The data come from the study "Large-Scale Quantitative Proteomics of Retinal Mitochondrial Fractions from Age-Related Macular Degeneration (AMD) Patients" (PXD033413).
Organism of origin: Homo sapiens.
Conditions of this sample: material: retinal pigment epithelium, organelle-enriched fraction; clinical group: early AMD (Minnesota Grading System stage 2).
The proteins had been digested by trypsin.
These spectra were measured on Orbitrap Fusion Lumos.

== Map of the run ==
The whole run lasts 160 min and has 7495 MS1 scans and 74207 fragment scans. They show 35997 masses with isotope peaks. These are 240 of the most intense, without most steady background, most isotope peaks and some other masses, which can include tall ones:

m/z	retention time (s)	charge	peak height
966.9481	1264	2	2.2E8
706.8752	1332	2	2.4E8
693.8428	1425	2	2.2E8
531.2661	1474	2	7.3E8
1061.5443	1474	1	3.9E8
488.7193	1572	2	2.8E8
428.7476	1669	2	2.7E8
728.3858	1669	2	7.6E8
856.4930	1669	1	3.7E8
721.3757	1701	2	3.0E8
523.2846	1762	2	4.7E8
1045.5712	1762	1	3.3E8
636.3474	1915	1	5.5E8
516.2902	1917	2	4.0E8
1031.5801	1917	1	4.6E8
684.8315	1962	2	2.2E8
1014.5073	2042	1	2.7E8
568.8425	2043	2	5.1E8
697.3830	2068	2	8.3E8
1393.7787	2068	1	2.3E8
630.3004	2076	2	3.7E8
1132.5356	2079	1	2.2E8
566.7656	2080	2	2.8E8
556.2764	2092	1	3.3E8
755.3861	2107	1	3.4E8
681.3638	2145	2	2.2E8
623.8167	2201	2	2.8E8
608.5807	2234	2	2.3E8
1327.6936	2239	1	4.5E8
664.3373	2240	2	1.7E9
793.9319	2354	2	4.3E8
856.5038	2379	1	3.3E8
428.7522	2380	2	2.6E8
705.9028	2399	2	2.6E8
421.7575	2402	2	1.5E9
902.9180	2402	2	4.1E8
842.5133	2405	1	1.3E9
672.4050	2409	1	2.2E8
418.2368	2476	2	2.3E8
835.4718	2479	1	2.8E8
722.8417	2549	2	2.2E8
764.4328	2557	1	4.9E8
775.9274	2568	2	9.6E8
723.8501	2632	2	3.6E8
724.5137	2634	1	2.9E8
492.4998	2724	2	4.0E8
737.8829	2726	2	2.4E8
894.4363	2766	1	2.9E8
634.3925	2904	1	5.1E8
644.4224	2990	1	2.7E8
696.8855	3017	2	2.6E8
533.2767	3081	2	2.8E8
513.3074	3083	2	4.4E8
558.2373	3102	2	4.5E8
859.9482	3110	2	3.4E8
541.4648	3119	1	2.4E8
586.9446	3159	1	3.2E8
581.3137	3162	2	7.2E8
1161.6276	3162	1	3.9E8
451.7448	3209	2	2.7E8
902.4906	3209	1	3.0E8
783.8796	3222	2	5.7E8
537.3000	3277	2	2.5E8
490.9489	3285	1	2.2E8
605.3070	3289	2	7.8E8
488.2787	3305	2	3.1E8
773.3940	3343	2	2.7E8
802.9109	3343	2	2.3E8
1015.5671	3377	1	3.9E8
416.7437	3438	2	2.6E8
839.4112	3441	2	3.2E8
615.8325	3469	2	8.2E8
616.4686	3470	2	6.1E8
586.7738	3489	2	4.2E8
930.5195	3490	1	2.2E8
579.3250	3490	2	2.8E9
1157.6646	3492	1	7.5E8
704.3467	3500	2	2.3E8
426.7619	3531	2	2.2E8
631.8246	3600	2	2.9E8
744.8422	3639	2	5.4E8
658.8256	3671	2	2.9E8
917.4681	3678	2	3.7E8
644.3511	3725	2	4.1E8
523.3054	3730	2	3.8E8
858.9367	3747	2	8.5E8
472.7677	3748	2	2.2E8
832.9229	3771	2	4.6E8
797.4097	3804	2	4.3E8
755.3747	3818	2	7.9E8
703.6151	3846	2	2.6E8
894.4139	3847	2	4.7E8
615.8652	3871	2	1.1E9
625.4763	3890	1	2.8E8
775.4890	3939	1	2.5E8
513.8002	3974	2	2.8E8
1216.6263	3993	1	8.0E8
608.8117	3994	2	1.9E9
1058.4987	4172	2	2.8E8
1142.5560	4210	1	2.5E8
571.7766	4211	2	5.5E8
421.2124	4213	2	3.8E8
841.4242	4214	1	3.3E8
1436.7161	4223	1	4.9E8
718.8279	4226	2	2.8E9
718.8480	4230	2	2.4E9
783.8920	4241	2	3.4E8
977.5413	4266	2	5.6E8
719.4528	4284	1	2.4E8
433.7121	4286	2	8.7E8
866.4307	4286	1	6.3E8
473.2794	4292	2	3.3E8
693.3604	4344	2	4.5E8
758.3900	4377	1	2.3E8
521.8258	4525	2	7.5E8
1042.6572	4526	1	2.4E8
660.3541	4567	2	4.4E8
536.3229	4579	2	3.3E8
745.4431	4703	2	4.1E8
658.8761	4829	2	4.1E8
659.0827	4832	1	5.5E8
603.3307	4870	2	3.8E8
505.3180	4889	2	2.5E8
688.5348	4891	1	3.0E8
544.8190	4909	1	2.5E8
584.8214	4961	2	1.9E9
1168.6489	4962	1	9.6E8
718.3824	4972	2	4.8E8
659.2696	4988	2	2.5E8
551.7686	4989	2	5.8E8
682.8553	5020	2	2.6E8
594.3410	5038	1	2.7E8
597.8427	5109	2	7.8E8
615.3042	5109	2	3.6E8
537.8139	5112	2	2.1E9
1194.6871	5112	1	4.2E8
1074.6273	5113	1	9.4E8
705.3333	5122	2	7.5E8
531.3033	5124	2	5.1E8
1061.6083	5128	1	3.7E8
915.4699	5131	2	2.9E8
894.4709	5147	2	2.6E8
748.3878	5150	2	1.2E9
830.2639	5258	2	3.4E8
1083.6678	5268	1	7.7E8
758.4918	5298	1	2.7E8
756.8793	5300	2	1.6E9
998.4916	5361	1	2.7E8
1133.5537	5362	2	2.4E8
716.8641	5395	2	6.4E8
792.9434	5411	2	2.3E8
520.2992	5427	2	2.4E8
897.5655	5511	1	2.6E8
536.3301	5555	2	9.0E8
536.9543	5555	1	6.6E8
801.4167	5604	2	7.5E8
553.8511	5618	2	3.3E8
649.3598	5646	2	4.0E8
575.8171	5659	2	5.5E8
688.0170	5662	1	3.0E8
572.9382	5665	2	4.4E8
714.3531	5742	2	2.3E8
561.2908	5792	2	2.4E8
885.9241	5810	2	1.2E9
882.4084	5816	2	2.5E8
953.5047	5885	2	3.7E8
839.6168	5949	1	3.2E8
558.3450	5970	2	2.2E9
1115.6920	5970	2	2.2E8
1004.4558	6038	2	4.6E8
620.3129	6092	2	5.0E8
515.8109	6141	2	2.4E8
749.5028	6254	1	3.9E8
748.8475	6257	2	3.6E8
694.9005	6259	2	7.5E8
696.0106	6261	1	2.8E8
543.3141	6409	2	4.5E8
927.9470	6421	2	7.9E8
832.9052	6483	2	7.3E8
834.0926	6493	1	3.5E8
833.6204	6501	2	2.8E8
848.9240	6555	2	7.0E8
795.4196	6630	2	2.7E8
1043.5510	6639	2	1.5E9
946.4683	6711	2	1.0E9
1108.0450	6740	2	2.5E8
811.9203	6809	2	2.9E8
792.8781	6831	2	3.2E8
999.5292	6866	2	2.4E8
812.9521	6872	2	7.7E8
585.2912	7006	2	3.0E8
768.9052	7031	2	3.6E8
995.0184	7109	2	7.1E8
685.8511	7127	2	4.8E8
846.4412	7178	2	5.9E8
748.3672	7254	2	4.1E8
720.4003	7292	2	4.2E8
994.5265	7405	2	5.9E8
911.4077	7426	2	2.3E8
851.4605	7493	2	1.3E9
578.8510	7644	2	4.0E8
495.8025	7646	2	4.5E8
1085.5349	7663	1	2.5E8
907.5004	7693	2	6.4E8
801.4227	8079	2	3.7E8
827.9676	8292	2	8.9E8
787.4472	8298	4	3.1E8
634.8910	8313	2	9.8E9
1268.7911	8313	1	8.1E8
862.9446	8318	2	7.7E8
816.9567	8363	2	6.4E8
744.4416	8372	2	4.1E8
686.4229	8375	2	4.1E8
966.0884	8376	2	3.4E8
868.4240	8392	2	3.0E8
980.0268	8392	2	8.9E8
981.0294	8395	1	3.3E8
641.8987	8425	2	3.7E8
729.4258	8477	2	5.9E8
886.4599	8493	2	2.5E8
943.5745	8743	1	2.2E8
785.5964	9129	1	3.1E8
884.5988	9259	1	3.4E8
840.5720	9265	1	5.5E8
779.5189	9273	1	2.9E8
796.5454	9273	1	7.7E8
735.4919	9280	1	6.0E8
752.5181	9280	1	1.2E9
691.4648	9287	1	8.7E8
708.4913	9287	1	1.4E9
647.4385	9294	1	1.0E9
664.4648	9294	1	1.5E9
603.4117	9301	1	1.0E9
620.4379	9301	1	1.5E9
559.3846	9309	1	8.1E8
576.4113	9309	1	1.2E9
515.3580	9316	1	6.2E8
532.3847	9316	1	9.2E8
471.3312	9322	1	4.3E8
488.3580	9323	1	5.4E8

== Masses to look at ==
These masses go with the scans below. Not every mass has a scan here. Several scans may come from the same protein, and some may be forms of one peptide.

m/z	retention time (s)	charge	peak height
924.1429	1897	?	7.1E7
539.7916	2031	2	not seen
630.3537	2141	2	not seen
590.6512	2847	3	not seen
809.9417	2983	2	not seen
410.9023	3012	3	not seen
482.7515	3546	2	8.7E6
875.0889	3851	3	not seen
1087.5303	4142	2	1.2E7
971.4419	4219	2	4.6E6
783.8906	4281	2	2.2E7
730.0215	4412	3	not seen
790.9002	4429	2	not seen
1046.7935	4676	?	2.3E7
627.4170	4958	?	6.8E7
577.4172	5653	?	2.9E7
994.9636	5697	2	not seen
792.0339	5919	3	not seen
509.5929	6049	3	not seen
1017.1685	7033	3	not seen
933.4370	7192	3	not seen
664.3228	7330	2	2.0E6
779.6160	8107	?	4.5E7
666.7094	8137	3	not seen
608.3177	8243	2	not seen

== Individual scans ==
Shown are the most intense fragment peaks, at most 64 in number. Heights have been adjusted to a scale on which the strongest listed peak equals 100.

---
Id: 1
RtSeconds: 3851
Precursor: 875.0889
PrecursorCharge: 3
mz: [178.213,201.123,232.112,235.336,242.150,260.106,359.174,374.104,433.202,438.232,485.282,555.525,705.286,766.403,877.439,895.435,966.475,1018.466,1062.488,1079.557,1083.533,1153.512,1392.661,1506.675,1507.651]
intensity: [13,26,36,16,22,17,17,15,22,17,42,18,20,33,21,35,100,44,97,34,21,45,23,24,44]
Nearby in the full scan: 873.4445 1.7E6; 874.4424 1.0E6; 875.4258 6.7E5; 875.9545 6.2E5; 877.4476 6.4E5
Fragment ions: no assignments
Ranked matches: unidentified

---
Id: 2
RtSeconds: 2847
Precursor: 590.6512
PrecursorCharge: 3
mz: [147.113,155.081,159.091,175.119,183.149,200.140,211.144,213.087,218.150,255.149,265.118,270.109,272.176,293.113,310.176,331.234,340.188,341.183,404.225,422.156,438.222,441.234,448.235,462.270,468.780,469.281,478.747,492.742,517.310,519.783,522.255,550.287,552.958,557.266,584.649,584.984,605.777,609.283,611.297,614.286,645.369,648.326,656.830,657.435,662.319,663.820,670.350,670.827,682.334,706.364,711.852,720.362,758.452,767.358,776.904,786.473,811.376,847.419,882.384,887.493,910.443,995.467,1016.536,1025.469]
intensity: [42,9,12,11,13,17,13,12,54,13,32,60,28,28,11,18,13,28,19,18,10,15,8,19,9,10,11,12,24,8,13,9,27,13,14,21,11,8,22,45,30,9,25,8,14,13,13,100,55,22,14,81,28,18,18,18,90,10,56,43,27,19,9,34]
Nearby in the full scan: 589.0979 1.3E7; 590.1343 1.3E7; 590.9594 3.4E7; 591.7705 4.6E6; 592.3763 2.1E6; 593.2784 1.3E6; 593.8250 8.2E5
Fragment ions: no assignments
Ranked matches: no peptide assigned

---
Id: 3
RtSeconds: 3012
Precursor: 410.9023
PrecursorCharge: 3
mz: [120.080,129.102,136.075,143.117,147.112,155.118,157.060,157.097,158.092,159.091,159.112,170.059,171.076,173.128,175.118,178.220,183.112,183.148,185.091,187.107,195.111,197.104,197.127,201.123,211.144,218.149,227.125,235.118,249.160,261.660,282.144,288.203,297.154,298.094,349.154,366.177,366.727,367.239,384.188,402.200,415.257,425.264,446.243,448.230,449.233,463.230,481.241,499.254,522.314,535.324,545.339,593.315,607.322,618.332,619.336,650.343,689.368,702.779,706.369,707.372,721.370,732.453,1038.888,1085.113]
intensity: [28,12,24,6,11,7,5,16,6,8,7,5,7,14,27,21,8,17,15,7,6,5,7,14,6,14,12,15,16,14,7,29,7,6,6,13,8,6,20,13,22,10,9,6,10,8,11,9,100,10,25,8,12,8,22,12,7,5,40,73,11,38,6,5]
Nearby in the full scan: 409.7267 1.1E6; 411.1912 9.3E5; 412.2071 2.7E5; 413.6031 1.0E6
Fragment ions: y(1) (175.12) | y(2) (288.20) | y(3) (425.26) | y(4) (522.31) | y(4)²⁺ (261.66) | y(6) (732.45) | y(6)²⁺ (366.73) | y(7)²⁺ (415.26) | b(4) (402.20) | b(5) (499.25) | y(1)-NH3 (158.09) | b(3)-H2O (297.15) | b(4)-H2O (384.19) | b(5)-H2O (481.24) | int SPP (282.14)
Ranked matches:
  QSVSPPIPHLR [99%]
Source protein: TBC1 domain family member 9B (TBC1D9B, Q66K14)

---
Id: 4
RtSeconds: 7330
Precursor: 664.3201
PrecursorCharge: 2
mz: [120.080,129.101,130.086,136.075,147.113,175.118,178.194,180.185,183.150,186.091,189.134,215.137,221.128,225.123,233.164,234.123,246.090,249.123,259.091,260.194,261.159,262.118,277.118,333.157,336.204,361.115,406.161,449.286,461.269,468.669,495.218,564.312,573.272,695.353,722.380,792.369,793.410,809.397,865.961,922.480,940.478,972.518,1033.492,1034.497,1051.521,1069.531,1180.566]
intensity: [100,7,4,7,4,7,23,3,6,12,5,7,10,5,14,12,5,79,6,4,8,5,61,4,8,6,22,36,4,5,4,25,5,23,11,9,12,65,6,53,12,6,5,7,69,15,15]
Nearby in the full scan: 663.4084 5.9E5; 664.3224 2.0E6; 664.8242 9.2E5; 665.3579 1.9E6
Fragment ions: y(1) (189.13) | y(2) (336.20) | y(3) (449.29) | y(4) (564.31) | y(5) (695.35) | y(6) (809.40) | y(7) (922.48) | y(8) (1051.52) | y(9) (1180.57) | b(2) (277.12) | b(3) (406.16) | y(6)-NH3 (792.37) | y(8)-NH3 (1034.50) | a(2) (249.12) | int LF-CO (233.16) | int NM (246.09) | int EE (259.09) | int LF (261.16) | int NMD (361.12) | F immonium (120.08)
Ranked matches:
  FEELNMDLFR(me) [85%]
Source protein: Endoplasmic reticulum chaperone BiP (HSPA5, P11021)

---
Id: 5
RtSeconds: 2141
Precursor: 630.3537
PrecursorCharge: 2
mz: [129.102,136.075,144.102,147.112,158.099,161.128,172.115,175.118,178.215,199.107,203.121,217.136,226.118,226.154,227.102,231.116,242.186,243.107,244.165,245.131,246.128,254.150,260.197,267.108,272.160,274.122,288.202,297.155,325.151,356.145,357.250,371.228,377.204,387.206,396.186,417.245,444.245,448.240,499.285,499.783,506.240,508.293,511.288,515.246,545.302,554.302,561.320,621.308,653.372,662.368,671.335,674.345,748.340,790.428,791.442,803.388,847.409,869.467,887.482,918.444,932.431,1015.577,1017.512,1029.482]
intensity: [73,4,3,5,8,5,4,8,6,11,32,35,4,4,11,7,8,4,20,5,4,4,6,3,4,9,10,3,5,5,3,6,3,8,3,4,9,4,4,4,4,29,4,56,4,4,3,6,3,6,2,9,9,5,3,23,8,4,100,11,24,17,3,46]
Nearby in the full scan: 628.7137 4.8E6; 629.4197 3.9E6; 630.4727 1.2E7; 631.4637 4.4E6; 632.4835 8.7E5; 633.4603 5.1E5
Fragment ions: y(1) (147.11) | y(3) (377.20) | y(4) (448.24) | y(5) (561.32) | y(6) (662.37) | y(7) (790.43) | y(8) (887.48) | y(8)²⁺ (444.25) | y(9) (1015.58) | y(9)²⁺ (508.29) | b(2) (245.13) | y(1)-H2O (129.10) | y(2)-H2O (272.16) | y(7)-NH3²⁺ (387.21) | y(8)-H2O (869.47) | y(9)-H2O²⁺ (499.29) | y(9)-NH3²⁺ (499.78) | a(2) (217.14) | int PQTLA (511.29)
Ranked matches:
  MIKPQTLASE(me)K [90%]
Source protein: Peroxiredoxin-like 2A (PRXL2A, Q9BRX8)

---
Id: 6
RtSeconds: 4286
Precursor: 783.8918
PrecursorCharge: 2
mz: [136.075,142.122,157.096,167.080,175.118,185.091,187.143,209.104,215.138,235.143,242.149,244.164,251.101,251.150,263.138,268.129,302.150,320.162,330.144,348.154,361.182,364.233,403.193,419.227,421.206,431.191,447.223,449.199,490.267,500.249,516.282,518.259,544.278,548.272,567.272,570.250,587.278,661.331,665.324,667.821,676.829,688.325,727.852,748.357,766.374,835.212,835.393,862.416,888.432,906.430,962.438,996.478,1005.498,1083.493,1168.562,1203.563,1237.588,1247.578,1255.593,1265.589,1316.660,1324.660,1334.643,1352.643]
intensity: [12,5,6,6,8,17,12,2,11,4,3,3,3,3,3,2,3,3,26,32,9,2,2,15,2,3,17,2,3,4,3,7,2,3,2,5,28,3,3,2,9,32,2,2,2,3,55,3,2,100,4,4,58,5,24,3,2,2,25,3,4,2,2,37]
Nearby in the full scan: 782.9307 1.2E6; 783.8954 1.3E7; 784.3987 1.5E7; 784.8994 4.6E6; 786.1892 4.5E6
Fragment ions: y(1) (175.12) | y(3) (361.18) | y(5) (587.28) | y(6) (688.33) | y(7) (835.39) | y(8) (906.43) | y(9) (1005.50) | y(10) (1168.56) | y(11) (1255.59) | y(12) (1352.64) | y(12)²⁺ (676.83) | b(2) (215.14) | y(5)-NH3 (570.25) | y(11)-H2O (1237.59) | y(12)-H2O (1334.64) | y(12)-H2O²⁺ (667.82) | b(5)-H2O (544.28) | a(2) (187.14) | int PS-CO (157.10) | int PS-H2O (167.08) | int PS (185.09) | int YV-CO (235.14) | int SY (251.10) | int YV (263.14) | int AFT-H2O (302.15) | int AFT (320.16) | int PSY-H2O (330.14) | int PSY (348.15) | int VAFT (419.23) | int SYVA (421.21) | int PSYV (447.22) | int TPSY (449.20) | int PSYVA (518.26) | int PSYVAF (665.32) | Y immonium (136.08)
Ranked matches:
  ITPSYVAFTPEGER [99%]
Source protein: Endoplasmic reticulum chaperone BiP (HSPA5, P11021)

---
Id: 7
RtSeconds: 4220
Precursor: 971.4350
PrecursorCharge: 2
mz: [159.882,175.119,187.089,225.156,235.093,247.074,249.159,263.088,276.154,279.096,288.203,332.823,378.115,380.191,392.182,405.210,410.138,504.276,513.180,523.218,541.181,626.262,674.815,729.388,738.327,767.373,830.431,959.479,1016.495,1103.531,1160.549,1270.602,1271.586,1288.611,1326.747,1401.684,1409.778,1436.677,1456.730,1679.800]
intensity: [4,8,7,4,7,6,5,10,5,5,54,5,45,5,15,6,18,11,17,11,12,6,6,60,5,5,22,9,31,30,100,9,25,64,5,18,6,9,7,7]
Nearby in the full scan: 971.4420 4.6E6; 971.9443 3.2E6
Fragment ions: y(2) (288.20) | y(4) (504.28) | y(6) (729.39) | y(7) (830.43) | y(8) (959.48) | y(9) (1016.50) | y(10) (1103.53) | y(11) (1160.55) | y(12) (1288.61) | y(13) (1401.68) | y(15) (1679.80) | b(2) (263.09) | b(3) (378.12) | b(4) (541.18) | y(12)-H2O (1270.60) | y(12)-NH3 (1271.59) | a(2) (235.09) | a(4) (513.18) | int MD (247.07) | int DY (279.10) | int DYL (392.18) | int YLQ (405.21) | int MDY (410.14) | int MDYL (523.22)
Ranked matches:
  MMDYLQGSGETPQTDVR(me) [50%]
  MMDYLQGSGETPQTD(me)VR [15%]
Same sequence; the site is what is uncertain.
Source protein: Neutral alpha-glucosidase AB (GANAB, Q14697), if the peptide is right

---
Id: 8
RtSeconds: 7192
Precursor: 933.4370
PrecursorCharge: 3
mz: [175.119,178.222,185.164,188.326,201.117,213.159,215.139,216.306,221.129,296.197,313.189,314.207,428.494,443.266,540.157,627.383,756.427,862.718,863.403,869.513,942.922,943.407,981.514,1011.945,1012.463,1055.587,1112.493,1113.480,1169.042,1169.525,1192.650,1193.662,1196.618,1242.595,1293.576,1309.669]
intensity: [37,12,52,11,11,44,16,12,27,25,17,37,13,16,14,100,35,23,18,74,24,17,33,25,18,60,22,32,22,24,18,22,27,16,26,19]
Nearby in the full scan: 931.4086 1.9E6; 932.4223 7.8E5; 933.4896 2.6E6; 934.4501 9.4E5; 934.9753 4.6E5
Fragment ions: y(1) (175.12) | y(5) (627.38) | y(6) (756.43) | y(7) (869.51) | y(8) (1055.59) | y(9) (1192.65) | y(13)²⁺ (863.40) | y(14)²⁺ (943.41) | y(15)²⁺ (1011.95) | y(18)²⁺ (1169.53) | y(20)²⁺ (1293.58) | y(20)³⁺ (862.72) | b(2) (213.16) | b(3) (314.21) | b(3)-H2O (296.20) | b(4)-H2O (443.27) | a(2) (185.16) | int LT (215.14) | y(9) isotope (1193.66)
Ranked matches:
  VLTFLDSHC(cam)EC(cam)N(deam)EHWLEPLLER [80%]
  VLTFLDSHC(cam)EC(cam)NEHWLEPLLER picked at isotope +1 [10%]
A deamidated peptide is hard to tell from a heavier isotope of the unmodified one.
Source protein: Polypeptide N-acetylgalactosaminyltransferase 2 (GALNT2, Q10471)

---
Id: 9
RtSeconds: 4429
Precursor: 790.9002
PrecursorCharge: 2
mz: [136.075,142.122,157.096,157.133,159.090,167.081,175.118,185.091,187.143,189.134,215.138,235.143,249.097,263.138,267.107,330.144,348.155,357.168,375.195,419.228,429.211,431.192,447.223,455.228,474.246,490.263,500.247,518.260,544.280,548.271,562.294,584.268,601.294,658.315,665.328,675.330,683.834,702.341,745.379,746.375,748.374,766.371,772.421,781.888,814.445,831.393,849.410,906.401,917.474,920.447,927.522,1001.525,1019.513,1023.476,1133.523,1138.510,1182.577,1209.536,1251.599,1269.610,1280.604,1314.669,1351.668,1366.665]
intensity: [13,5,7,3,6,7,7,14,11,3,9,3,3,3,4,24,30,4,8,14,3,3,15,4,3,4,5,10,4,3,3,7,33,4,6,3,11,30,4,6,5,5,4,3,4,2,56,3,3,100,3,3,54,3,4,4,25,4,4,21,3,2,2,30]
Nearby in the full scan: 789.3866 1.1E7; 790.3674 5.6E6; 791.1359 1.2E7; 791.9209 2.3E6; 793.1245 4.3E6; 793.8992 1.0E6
Against scan 6, this peptide measures about 14.02 Da heavier. Recurring here: that scan's b(2) and y(1). Moved by the same mass: scan 6's y(3) to 375.20, y(5) to 601.29, y(6) to 702.34, y(7) to 849.41, y(8) to 920.45.
Fragment ions: y(1) (175.12) | y(3) (375.20) | y(5) (601.29) | y(6) (702.34) | y(7) (849.41) | y(8) (920.45) | y(9) (1019.51) | y(10) (1182.58) | y(11) (1269.61) | y(12) (1366.67) | y(12)²⁺ (683.83) | b(2) (215.14) | y(5)-NH3 (584.27) | y(7)-H2O (831.39) | y(11)-H2O (1251.60) | b(5)-H2O (544.28) | a(2) (187.14) | prec-H2O²⁺ (781.89) | int PS-CO (157.10) | int PS-H2O (167.08) | int PS (185.09) | int YV-CO (235.14) | int YV (263.14) | int PSY-H2O (330.14) | int PSY (348.16) | int VAFT (419.23) | int PSYV (447.22) | int PSYVA (518.26) | int PSYVAF (665.33) | Y immonium (136.08)
Ranked matches:
  ITPSYVAFTPEGE(me)R [70%]
  ITPSYVAFTPEGER(me) [15%]
Same sequence; the site is what is uncertain.
Source protein: Endoplasmic reticulum chaperone BiP (HSPA5, P11021)

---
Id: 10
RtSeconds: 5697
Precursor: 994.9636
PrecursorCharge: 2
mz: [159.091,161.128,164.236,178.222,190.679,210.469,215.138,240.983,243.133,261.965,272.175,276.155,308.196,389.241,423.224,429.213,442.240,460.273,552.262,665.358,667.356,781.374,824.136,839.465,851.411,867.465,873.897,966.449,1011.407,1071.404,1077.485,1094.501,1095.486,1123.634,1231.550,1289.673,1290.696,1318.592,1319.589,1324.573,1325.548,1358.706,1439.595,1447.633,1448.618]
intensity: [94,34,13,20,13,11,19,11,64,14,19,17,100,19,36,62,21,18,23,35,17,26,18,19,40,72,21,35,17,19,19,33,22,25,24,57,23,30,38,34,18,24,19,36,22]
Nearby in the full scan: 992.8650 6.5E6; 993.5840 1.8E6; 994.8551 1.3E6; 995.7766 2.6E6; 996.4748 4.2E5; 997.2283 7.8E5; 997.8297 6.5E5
Fragment ions: no assignments
Ranked matches: no reliable match

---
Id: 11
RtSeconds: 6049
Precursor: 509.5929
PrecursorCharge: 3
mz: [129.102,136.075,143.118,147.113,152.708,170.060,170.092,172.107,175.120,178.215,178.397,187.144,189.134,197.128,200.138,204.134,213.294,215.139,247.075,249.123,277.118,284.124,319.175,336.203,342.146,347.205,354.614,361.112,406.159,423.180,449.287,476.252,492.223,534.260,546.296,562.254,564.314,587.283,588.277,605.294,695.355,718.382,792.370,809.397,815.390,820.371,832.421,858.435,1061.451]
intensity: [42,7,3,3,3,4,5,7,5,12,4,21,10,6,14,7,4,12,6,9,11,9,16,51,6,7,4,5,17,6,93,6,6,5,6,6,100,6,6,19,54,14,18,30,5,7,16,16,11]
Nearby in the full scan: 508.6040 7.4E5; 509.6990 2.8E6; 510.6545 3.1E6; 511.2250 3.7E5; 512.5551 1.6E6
Against scan 4, this peptide measures about 199.13 Da heavier. The peaks in common include scan 4's y(1), y(2), y(3), y(4), y(5) and y(6). Moved by the same mass: that scan's b(2) to 476.25 (b(4) here), b(3) to 605.29 (b(5) here).
Fragment ions: y(1) (189.13) | y(2) (336.20) | y(3) (449.29) | y(4) (564.31) | y(5) (695.36) | y(6) (809.40) | b(2) (200.14) | b(3) (347.21) | b(4) (476.25) | b(5) (605.29) | b(6) (718.38) | b(7) (832.42) | y(1)-NH3 (172.11) | y(2)-NH3 (319.18) | y(6)-NH3 (792.37) | b(5)-H2O (587.28) | b(7)-NH3 (815.39) | int MD (247.08) | int FE-CO (249.12) | int FE (277.12) | int FEE (406.16)
Ranked matches:
  AKFEELNMDLFR(me) [90%]
Source protein: Endoplasmic reticulum chaperone BiP (HSPA5, P11021)

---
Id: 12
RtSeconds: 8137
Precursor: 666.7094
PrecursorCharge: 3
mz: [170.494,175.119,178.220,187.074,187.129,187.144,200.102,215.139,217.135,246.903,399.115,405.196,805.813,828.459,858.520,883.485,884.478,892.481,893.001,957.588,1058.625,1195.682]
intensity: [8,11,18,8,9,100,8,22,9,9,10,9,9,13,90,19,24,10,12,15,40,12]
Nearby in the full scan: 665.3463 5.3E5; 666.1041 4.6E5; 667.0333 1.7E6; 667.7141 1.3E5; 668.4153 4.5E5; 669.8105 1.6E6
Fragment ions: y(3)²⁺ (187.13) | y(7) (858.52) | y(8) (957.59) | y(9) (1058.63) | y(10) (1195.68) | y(14)²⁺ (828.46) | y(15)²⁺ (892.48) | b(2) (215.14) | y(15)-H2O²⁺ (883.49) | a(2) (187.14) | int QA (200.10)
Ranked matches:
  TLQALEFHTVPFQLLAR(me) [25%]
Source protein: Galectin-3-binding protein (LGALS3BP, Q08380), if the peptide is right

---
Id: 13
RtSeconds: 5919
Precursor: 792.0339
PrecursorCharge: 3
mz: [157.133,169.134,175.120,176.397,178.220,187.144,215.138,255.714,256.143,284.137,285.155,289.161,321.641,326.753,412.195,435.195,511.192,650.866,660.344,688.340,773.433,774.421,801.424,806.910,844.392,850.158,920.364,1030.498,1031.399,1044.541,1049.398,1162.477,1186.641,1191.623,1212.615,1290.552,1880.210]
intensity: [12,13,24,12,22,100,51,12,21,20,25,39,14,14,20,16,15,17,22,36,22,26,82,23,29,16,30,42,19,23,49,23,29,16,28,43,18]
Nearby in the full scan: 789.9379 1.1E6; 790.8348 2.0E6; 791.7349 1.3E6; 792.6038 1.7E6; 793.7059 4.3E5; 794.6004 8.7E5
Fragment ions: y(1) (175.12) | y(3) (289.16) | y(8) (920.36) | y(9) (1049.40) | y(10) (1162.48) | y(12) (1290.55) | b(3) (435.20) | b(6) (688.34) | b(7) (801.42) | b(11) (1212.62) | y(9)-H2O (1031.40) | a(6) (660.34) | a(7) (773.43) | int PWGA (412.20)
Ranked matches:
  YRDPGVLPWGALEEEEEDGGR [90%]
Source protein: Isoform 2 of Voltage-gated chloride channel TMC4 (TMC4, Q7Z404-1) (or a close relative)

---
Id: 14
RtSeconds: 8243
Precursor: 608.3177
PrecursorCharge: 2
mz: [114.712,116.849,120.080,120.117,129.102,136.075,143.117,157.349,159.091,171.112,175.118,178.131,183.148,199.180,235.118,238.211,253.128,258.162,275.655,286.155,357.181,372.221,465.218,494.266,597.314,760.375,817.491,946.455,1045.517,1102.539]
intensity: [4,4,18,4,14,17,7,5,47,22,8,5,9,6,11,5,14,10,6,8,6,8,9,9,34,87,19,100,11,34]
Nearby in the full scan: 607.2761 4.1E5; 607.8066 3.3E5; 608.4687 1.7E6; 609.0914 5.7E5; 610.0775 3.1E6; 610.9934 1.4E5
Fragment ions: y(4) (597.31) | y(5) (760.38) | y(6) (946.46) | y(7) (1045.52) | y(8) (1102.54) | b(2) (171.11) | y(6)-NH3²⁺ (465.22) | a(2) (143.12) | int VW-CO (258.16) | int VW (286.16) | F immonium (120.08) | Y immonium (136.08) | W immonium (159.09)
Ranked matches:
  LGVWYNFFR(me) [35%]
Source protein: Peroxiredoxin-like 2A (PRXL2A, Q9BRX8), if the peptide is right

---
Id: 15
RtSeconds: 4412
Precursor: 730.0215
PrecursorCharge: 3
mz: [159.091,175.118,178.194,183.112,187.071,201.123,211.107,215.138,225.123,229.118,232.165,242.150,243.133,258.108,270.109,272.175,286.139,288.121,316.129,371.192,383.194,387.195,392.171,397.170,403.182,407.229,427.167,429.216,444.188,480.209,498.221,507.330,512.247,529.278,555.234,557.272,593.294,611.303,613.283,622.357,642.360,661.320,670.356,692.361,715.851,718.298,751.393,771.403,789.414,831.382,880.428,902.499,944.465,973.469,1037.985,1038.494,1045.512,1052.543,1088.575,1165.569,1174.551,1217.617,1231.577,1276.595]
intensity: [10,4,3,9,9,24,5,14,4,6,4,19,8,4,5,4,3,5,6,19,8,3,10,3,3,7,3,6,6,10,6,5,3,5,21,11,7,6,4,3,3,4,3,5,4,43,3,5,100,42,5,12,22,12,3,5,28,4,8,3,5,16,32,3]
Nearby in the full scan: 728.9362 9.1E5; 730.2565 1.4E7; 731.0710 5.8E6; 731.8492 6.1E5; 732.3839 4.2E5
Fragment ions: y(2) (232.17) | y(4) (507.33) | y(5) (622.36) | y(6) (751.39) | y(10) (1165.57) | y(12)²⁺ (715.85) | y(15)²⁺ (880.43) | y(16)²⁺ (973.47) | y(17)²⁺ (1037.99) | b(2) (243.13) | b(3) (429.22) | b(8)²⁺ (512.25) | y(11)-NH3 (1276.60) | b(2)-H2O (225.12) | a(2) (215.14) | W immonium (159.09) | y(17)²⁺ isotope (1038.49)
Ranked matches:
  IEWLESHQDADIEDFKAK(me) [20%]
  IEWLESHQDADIEDFK(me)AK [15%]
Same sequence; the site is what is uncertain.
Source protein: Endoplasmic reticulum chaperone BiP (HSPA5, P11021), if the peptide is right

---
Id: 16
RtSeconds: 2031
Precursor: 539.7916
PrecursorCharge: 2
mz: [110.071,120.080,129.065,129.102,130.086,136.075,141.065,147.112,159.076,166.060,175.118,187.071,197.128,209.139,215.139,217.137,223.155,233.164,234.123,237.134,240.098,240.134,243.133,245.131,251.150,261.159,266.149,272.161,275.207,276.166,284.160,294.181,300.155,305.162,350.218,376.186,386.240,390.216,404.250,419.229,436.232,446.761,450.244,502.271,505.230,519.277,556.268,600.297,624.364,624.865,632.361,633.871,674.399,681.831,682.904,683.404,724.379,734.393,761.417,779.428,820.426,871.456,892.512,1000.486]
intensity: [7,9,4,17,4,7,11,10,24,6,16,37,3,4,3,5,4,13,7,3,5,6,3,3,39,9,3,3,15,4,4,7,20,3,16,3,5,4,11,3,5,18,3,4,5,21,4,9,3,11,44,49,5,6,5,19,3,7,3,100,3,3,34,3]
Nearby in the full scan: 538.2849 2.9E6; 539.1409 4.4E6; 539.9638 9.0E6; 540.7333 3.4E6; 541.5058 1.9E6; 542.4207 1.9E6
Fragment ions: y(1) (147.11) | y(2) (275.21) | y(3) (404.25) | y(4) (519.28) | y(5) (632.36) | y(6) (779.43) | y(6)²⁺ (390.22) | y(7) (892.51) | y(7)²⁺ (446.76) | b(2) (187.07) | b(3) (300.16) | y(1)-H2O (129.10) | y(1)-NH3 (130.09) | y(3)-H2O (386.24) | y(6)-H2O (761.42) | y(8)-H2O²⁺ (502.27) | a(2) (159.08) | a(3) (272.16) | int EI-CO (215.14) | int IF-CO (233.16) | int EI (243.13) | int IF (261.16) | int FLD (376.19) | int FLDE (505.23) | F immonium (120.08)
Ranked matches:
  GEIFLDEKK [99%]
Source protein: Peroxiredoxin-like 2A (PRXL2A, Q9BRX8)

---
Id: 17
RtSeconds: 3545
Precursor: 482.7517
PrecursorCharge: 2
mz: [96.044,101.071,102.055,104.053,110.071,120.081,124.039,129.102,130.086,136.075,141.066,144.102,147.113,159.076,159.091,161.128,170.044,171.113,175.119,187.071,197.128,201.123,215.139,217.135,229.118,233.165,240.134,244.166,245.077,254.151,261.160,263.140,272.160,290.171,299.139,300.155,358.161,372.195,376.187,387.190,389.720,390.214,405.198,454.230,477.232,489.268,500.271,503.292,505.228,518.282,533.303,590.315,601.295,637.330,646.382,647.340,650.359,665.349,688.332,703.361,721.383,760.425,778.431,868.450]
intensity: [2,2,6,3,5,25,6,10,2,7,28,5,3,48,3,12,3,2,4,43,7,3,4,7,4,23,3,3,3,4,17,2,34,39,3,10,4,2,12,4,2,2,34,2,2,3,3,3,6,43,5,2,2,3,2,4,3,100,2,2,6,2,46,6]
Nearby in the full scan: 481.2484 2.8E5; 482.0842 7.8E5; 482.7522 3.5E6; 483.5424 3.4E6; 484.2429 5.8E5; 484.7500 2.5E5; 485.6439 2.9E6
Compared with scan 16, this peptide measures about 114.08 Da lighter. The peaks in common include scan 16's b(2), b(3) and y(1). Shifted by that mass: scan 16's y(3) to 290.17 (y(2) here), y(4) to 405.20 (y(3) here), y(5) to 518.28 (y(4) here), y(6) to 665.35 (y(5) here), y(7) to 778.43 (y(6) here).
Fragment ions: y(1) (147.11) | y(2) (290.17) | y(3) (405.20) | y(4) (518.28) | y(5) (665.35) | y(6) (778.43) | y(6)²⁺ (389.72) | b(2) (187.07) | b(3) (300.16) | y(1)-H2O (129.10) | y(1)-NH3 (130.09) | y(3)-H2O (387.19) | y(4)-H2O (500.27) | y(5)-H2O (647.34) | y(6)-H2O (760.43) | a(2) (159.08) | a(3) (272.16) | int LD-CO (201.12) | int LD (229.12) | int IF-CO (233.17) | int IF (261.16) | int FLD (376.19) | int IFLD (489.27) | E immonium (102.06) | F immonium (120.08)
Ranked matches:
  GEIFLDE(me)K [90%]
Source protein: Peroxiredoxin-like 2A (PRXL2A, Q9BRX8)

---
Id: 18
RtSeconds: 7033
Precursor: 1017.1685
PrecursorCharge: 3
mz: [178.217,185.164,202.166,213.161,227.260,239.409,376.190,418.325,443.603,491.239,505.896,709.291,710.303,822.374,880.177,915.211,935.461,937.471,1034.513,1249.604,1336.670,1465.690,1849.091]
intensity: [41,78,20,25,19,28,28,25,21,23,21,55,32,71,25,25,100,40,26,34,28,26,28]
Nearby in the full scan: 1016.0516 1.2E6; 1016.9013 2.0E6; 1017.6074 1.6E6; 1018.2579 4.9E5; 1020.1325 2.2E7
Fragment ions: no assignments
Ranked matches: unassigned

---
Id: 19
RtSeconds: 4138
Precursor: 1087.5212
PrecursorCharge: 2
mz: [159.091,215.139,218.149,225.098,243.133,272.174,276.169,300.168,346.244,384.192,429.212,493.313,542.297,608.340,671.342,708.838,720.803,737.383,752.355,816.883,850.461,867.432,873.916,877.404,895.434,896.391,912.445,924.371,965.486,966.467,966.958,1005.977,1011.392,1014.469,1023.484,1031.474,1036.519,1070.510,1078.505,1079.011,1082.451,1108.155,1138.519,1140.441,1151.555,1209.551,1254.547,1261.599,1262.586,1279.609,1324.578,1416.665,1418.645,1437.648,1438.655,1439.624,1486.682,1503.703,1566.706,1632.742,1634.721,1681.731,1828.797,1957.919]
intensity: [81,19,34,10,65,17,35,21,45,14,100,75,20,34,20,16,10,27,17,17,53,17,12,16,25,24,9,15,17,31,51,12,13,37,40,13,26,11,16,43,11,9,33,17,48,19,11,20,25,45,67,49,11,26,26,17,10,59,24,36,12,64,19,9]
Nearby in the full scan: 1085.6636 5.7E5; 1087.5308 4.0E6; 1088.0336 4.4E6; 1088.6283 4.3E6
Fragment ions: y(2) (218.15) | y(3) (346.24) | y(4) (493.31) | y(5) (608.34) | y(6) (737.38) | y(7) (850.46) | y(8) (965.49) | y(9) (1036.52) | y(10) (1151.56) | y(11) (1279.61) | y(12) (1416.67) | y(12)²⁺ (708.84) | y(13) (1503.70) | y(13)²⁺ (752.36) | y(14) (1632.74) | y(14)²⁺ (816.88) | y(16)²⁺ (966.47) | b(2) (243.13) | b(3) (429.21) | b(4) (542.30) | b(5) (671.34) | b(7) (895.43) | b(8) (1023.48) | b(9) (1138.52) | b(10) (1209.55) | b(11) (1324.58) | b(12) (1437.65) | b(13) (1566.71) | b(14) (1681.73) | b(15) (1828.80) | b(17)²⁺ (1014.47) | y(11)-H2O (1261.60) | y(11)-NH3 (1262.59) | y(13)-NH3 (1486.68) | a(2) (215.14) | a(7) (867.43) | prec-H2O²⁺ (1078.51) | prec-NH3²⁺ (1079.01) | int SH (225.10) | int WL-CO (272.17) | int FK (276.17) | int WL (300.17) | W immonium (159.09) | b(12) isotope (1438.66)
Ranked matches:
  IEWLESHQDADIEDFKAK [99%]
Source protein: Endoplasmic reticulum chaperone BiP (HSPA5, P11021)

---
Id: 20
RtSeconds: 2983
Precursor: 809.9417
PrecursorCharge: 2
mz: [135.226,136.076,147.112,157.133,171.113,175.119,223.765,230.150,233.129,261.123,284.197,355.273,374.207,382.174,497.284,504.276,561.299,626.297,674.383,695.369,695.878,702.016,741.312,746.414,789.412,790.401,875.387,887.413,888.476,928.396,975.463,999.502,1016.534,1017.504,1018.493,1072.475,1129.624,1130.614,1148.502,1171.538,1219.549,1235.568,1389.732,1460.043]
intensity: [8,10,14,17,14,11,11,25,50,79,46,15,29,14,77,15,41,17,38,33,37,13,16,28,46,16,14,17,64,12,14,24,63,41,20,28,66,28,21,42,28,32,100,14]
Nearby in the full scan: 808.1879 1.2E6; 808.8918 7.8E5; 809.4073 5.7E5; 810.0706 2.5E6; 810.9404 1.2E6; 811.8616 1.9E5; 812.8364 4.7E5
Fragment ions: no assignments
Ranked matches: not identified

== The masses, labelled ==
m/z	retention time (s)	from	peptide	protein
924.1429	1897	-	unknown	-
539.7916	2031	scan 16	GEIFLDEKK	PRXL2A
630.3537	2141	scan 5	MIKPQTLASE(me)K	PRXL2A
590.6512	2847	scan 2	unknown	-
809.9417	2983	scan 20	unknown	-
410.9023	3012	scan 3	QSVSPPIPHLR	TBC1D9B
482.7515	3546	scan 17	GEIFLDE(me)K	PRXL2A
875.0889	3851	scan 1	unknown	-
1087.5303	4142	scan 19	IEWLESHQDADIEDFKAK	HSPA5
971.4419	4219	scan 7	MMDYLQGSGETPQTDVR(me) (only a guess)	GANAB, if the peptide is right
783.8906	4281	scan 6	ITPSYVAFTPEGER	HSPA5
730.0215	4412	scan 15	IEWLESHQDADIEDFKAK(me) (only a guess)	HSPA5, if the peptide is right
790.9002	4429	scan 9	ITPSYVAFTPEGE(me)R (site uncertain)	HSPA5
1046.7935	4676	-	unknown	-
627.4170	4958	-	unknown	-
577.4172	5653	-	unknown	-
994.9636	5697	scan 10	unknown	-
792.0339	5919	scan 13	YRDPGVLPWGALEEEEEDGGR	TMC4 (or a close relative)
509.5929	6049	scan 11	AKFEELNMDLFR(me)	HSPA5
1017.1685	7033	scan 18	unknown	-
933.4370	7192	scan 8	VLTFLDSHC(cam)EC(cam)N(deam)EHWLEPLLER (uncertain)	GALNT2
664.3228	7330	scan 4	FEELNMDLFR(me)	HSPA5
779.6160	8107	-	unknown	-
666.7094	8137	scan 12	TLQALEFHTVPFQLLAR(me) (only a guess)	LGALS3BP, if the peptide is right
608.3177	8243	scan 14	LGVWYNFFR(me) (only a guess)	PRXL2A, if the peptide is right

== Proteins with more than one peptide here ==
- Scans 4, 6, 9, 11 and 19: 4 peptides of Endoplasmic reticulum chaperone BiP (HSPA5, P11021). These scans cover residues 61-74, 325-336 and 602-619 of its 654 residues. Scan 15 may belong here too.
- Scans 5, 16 and 17: 3 peptides of Peroxiredoxin-like 2A (PRXL2A, Q9BRX8). These scans cover residues 130-138 and 218-228 of its 229 residues. Scan 14 may belong here too.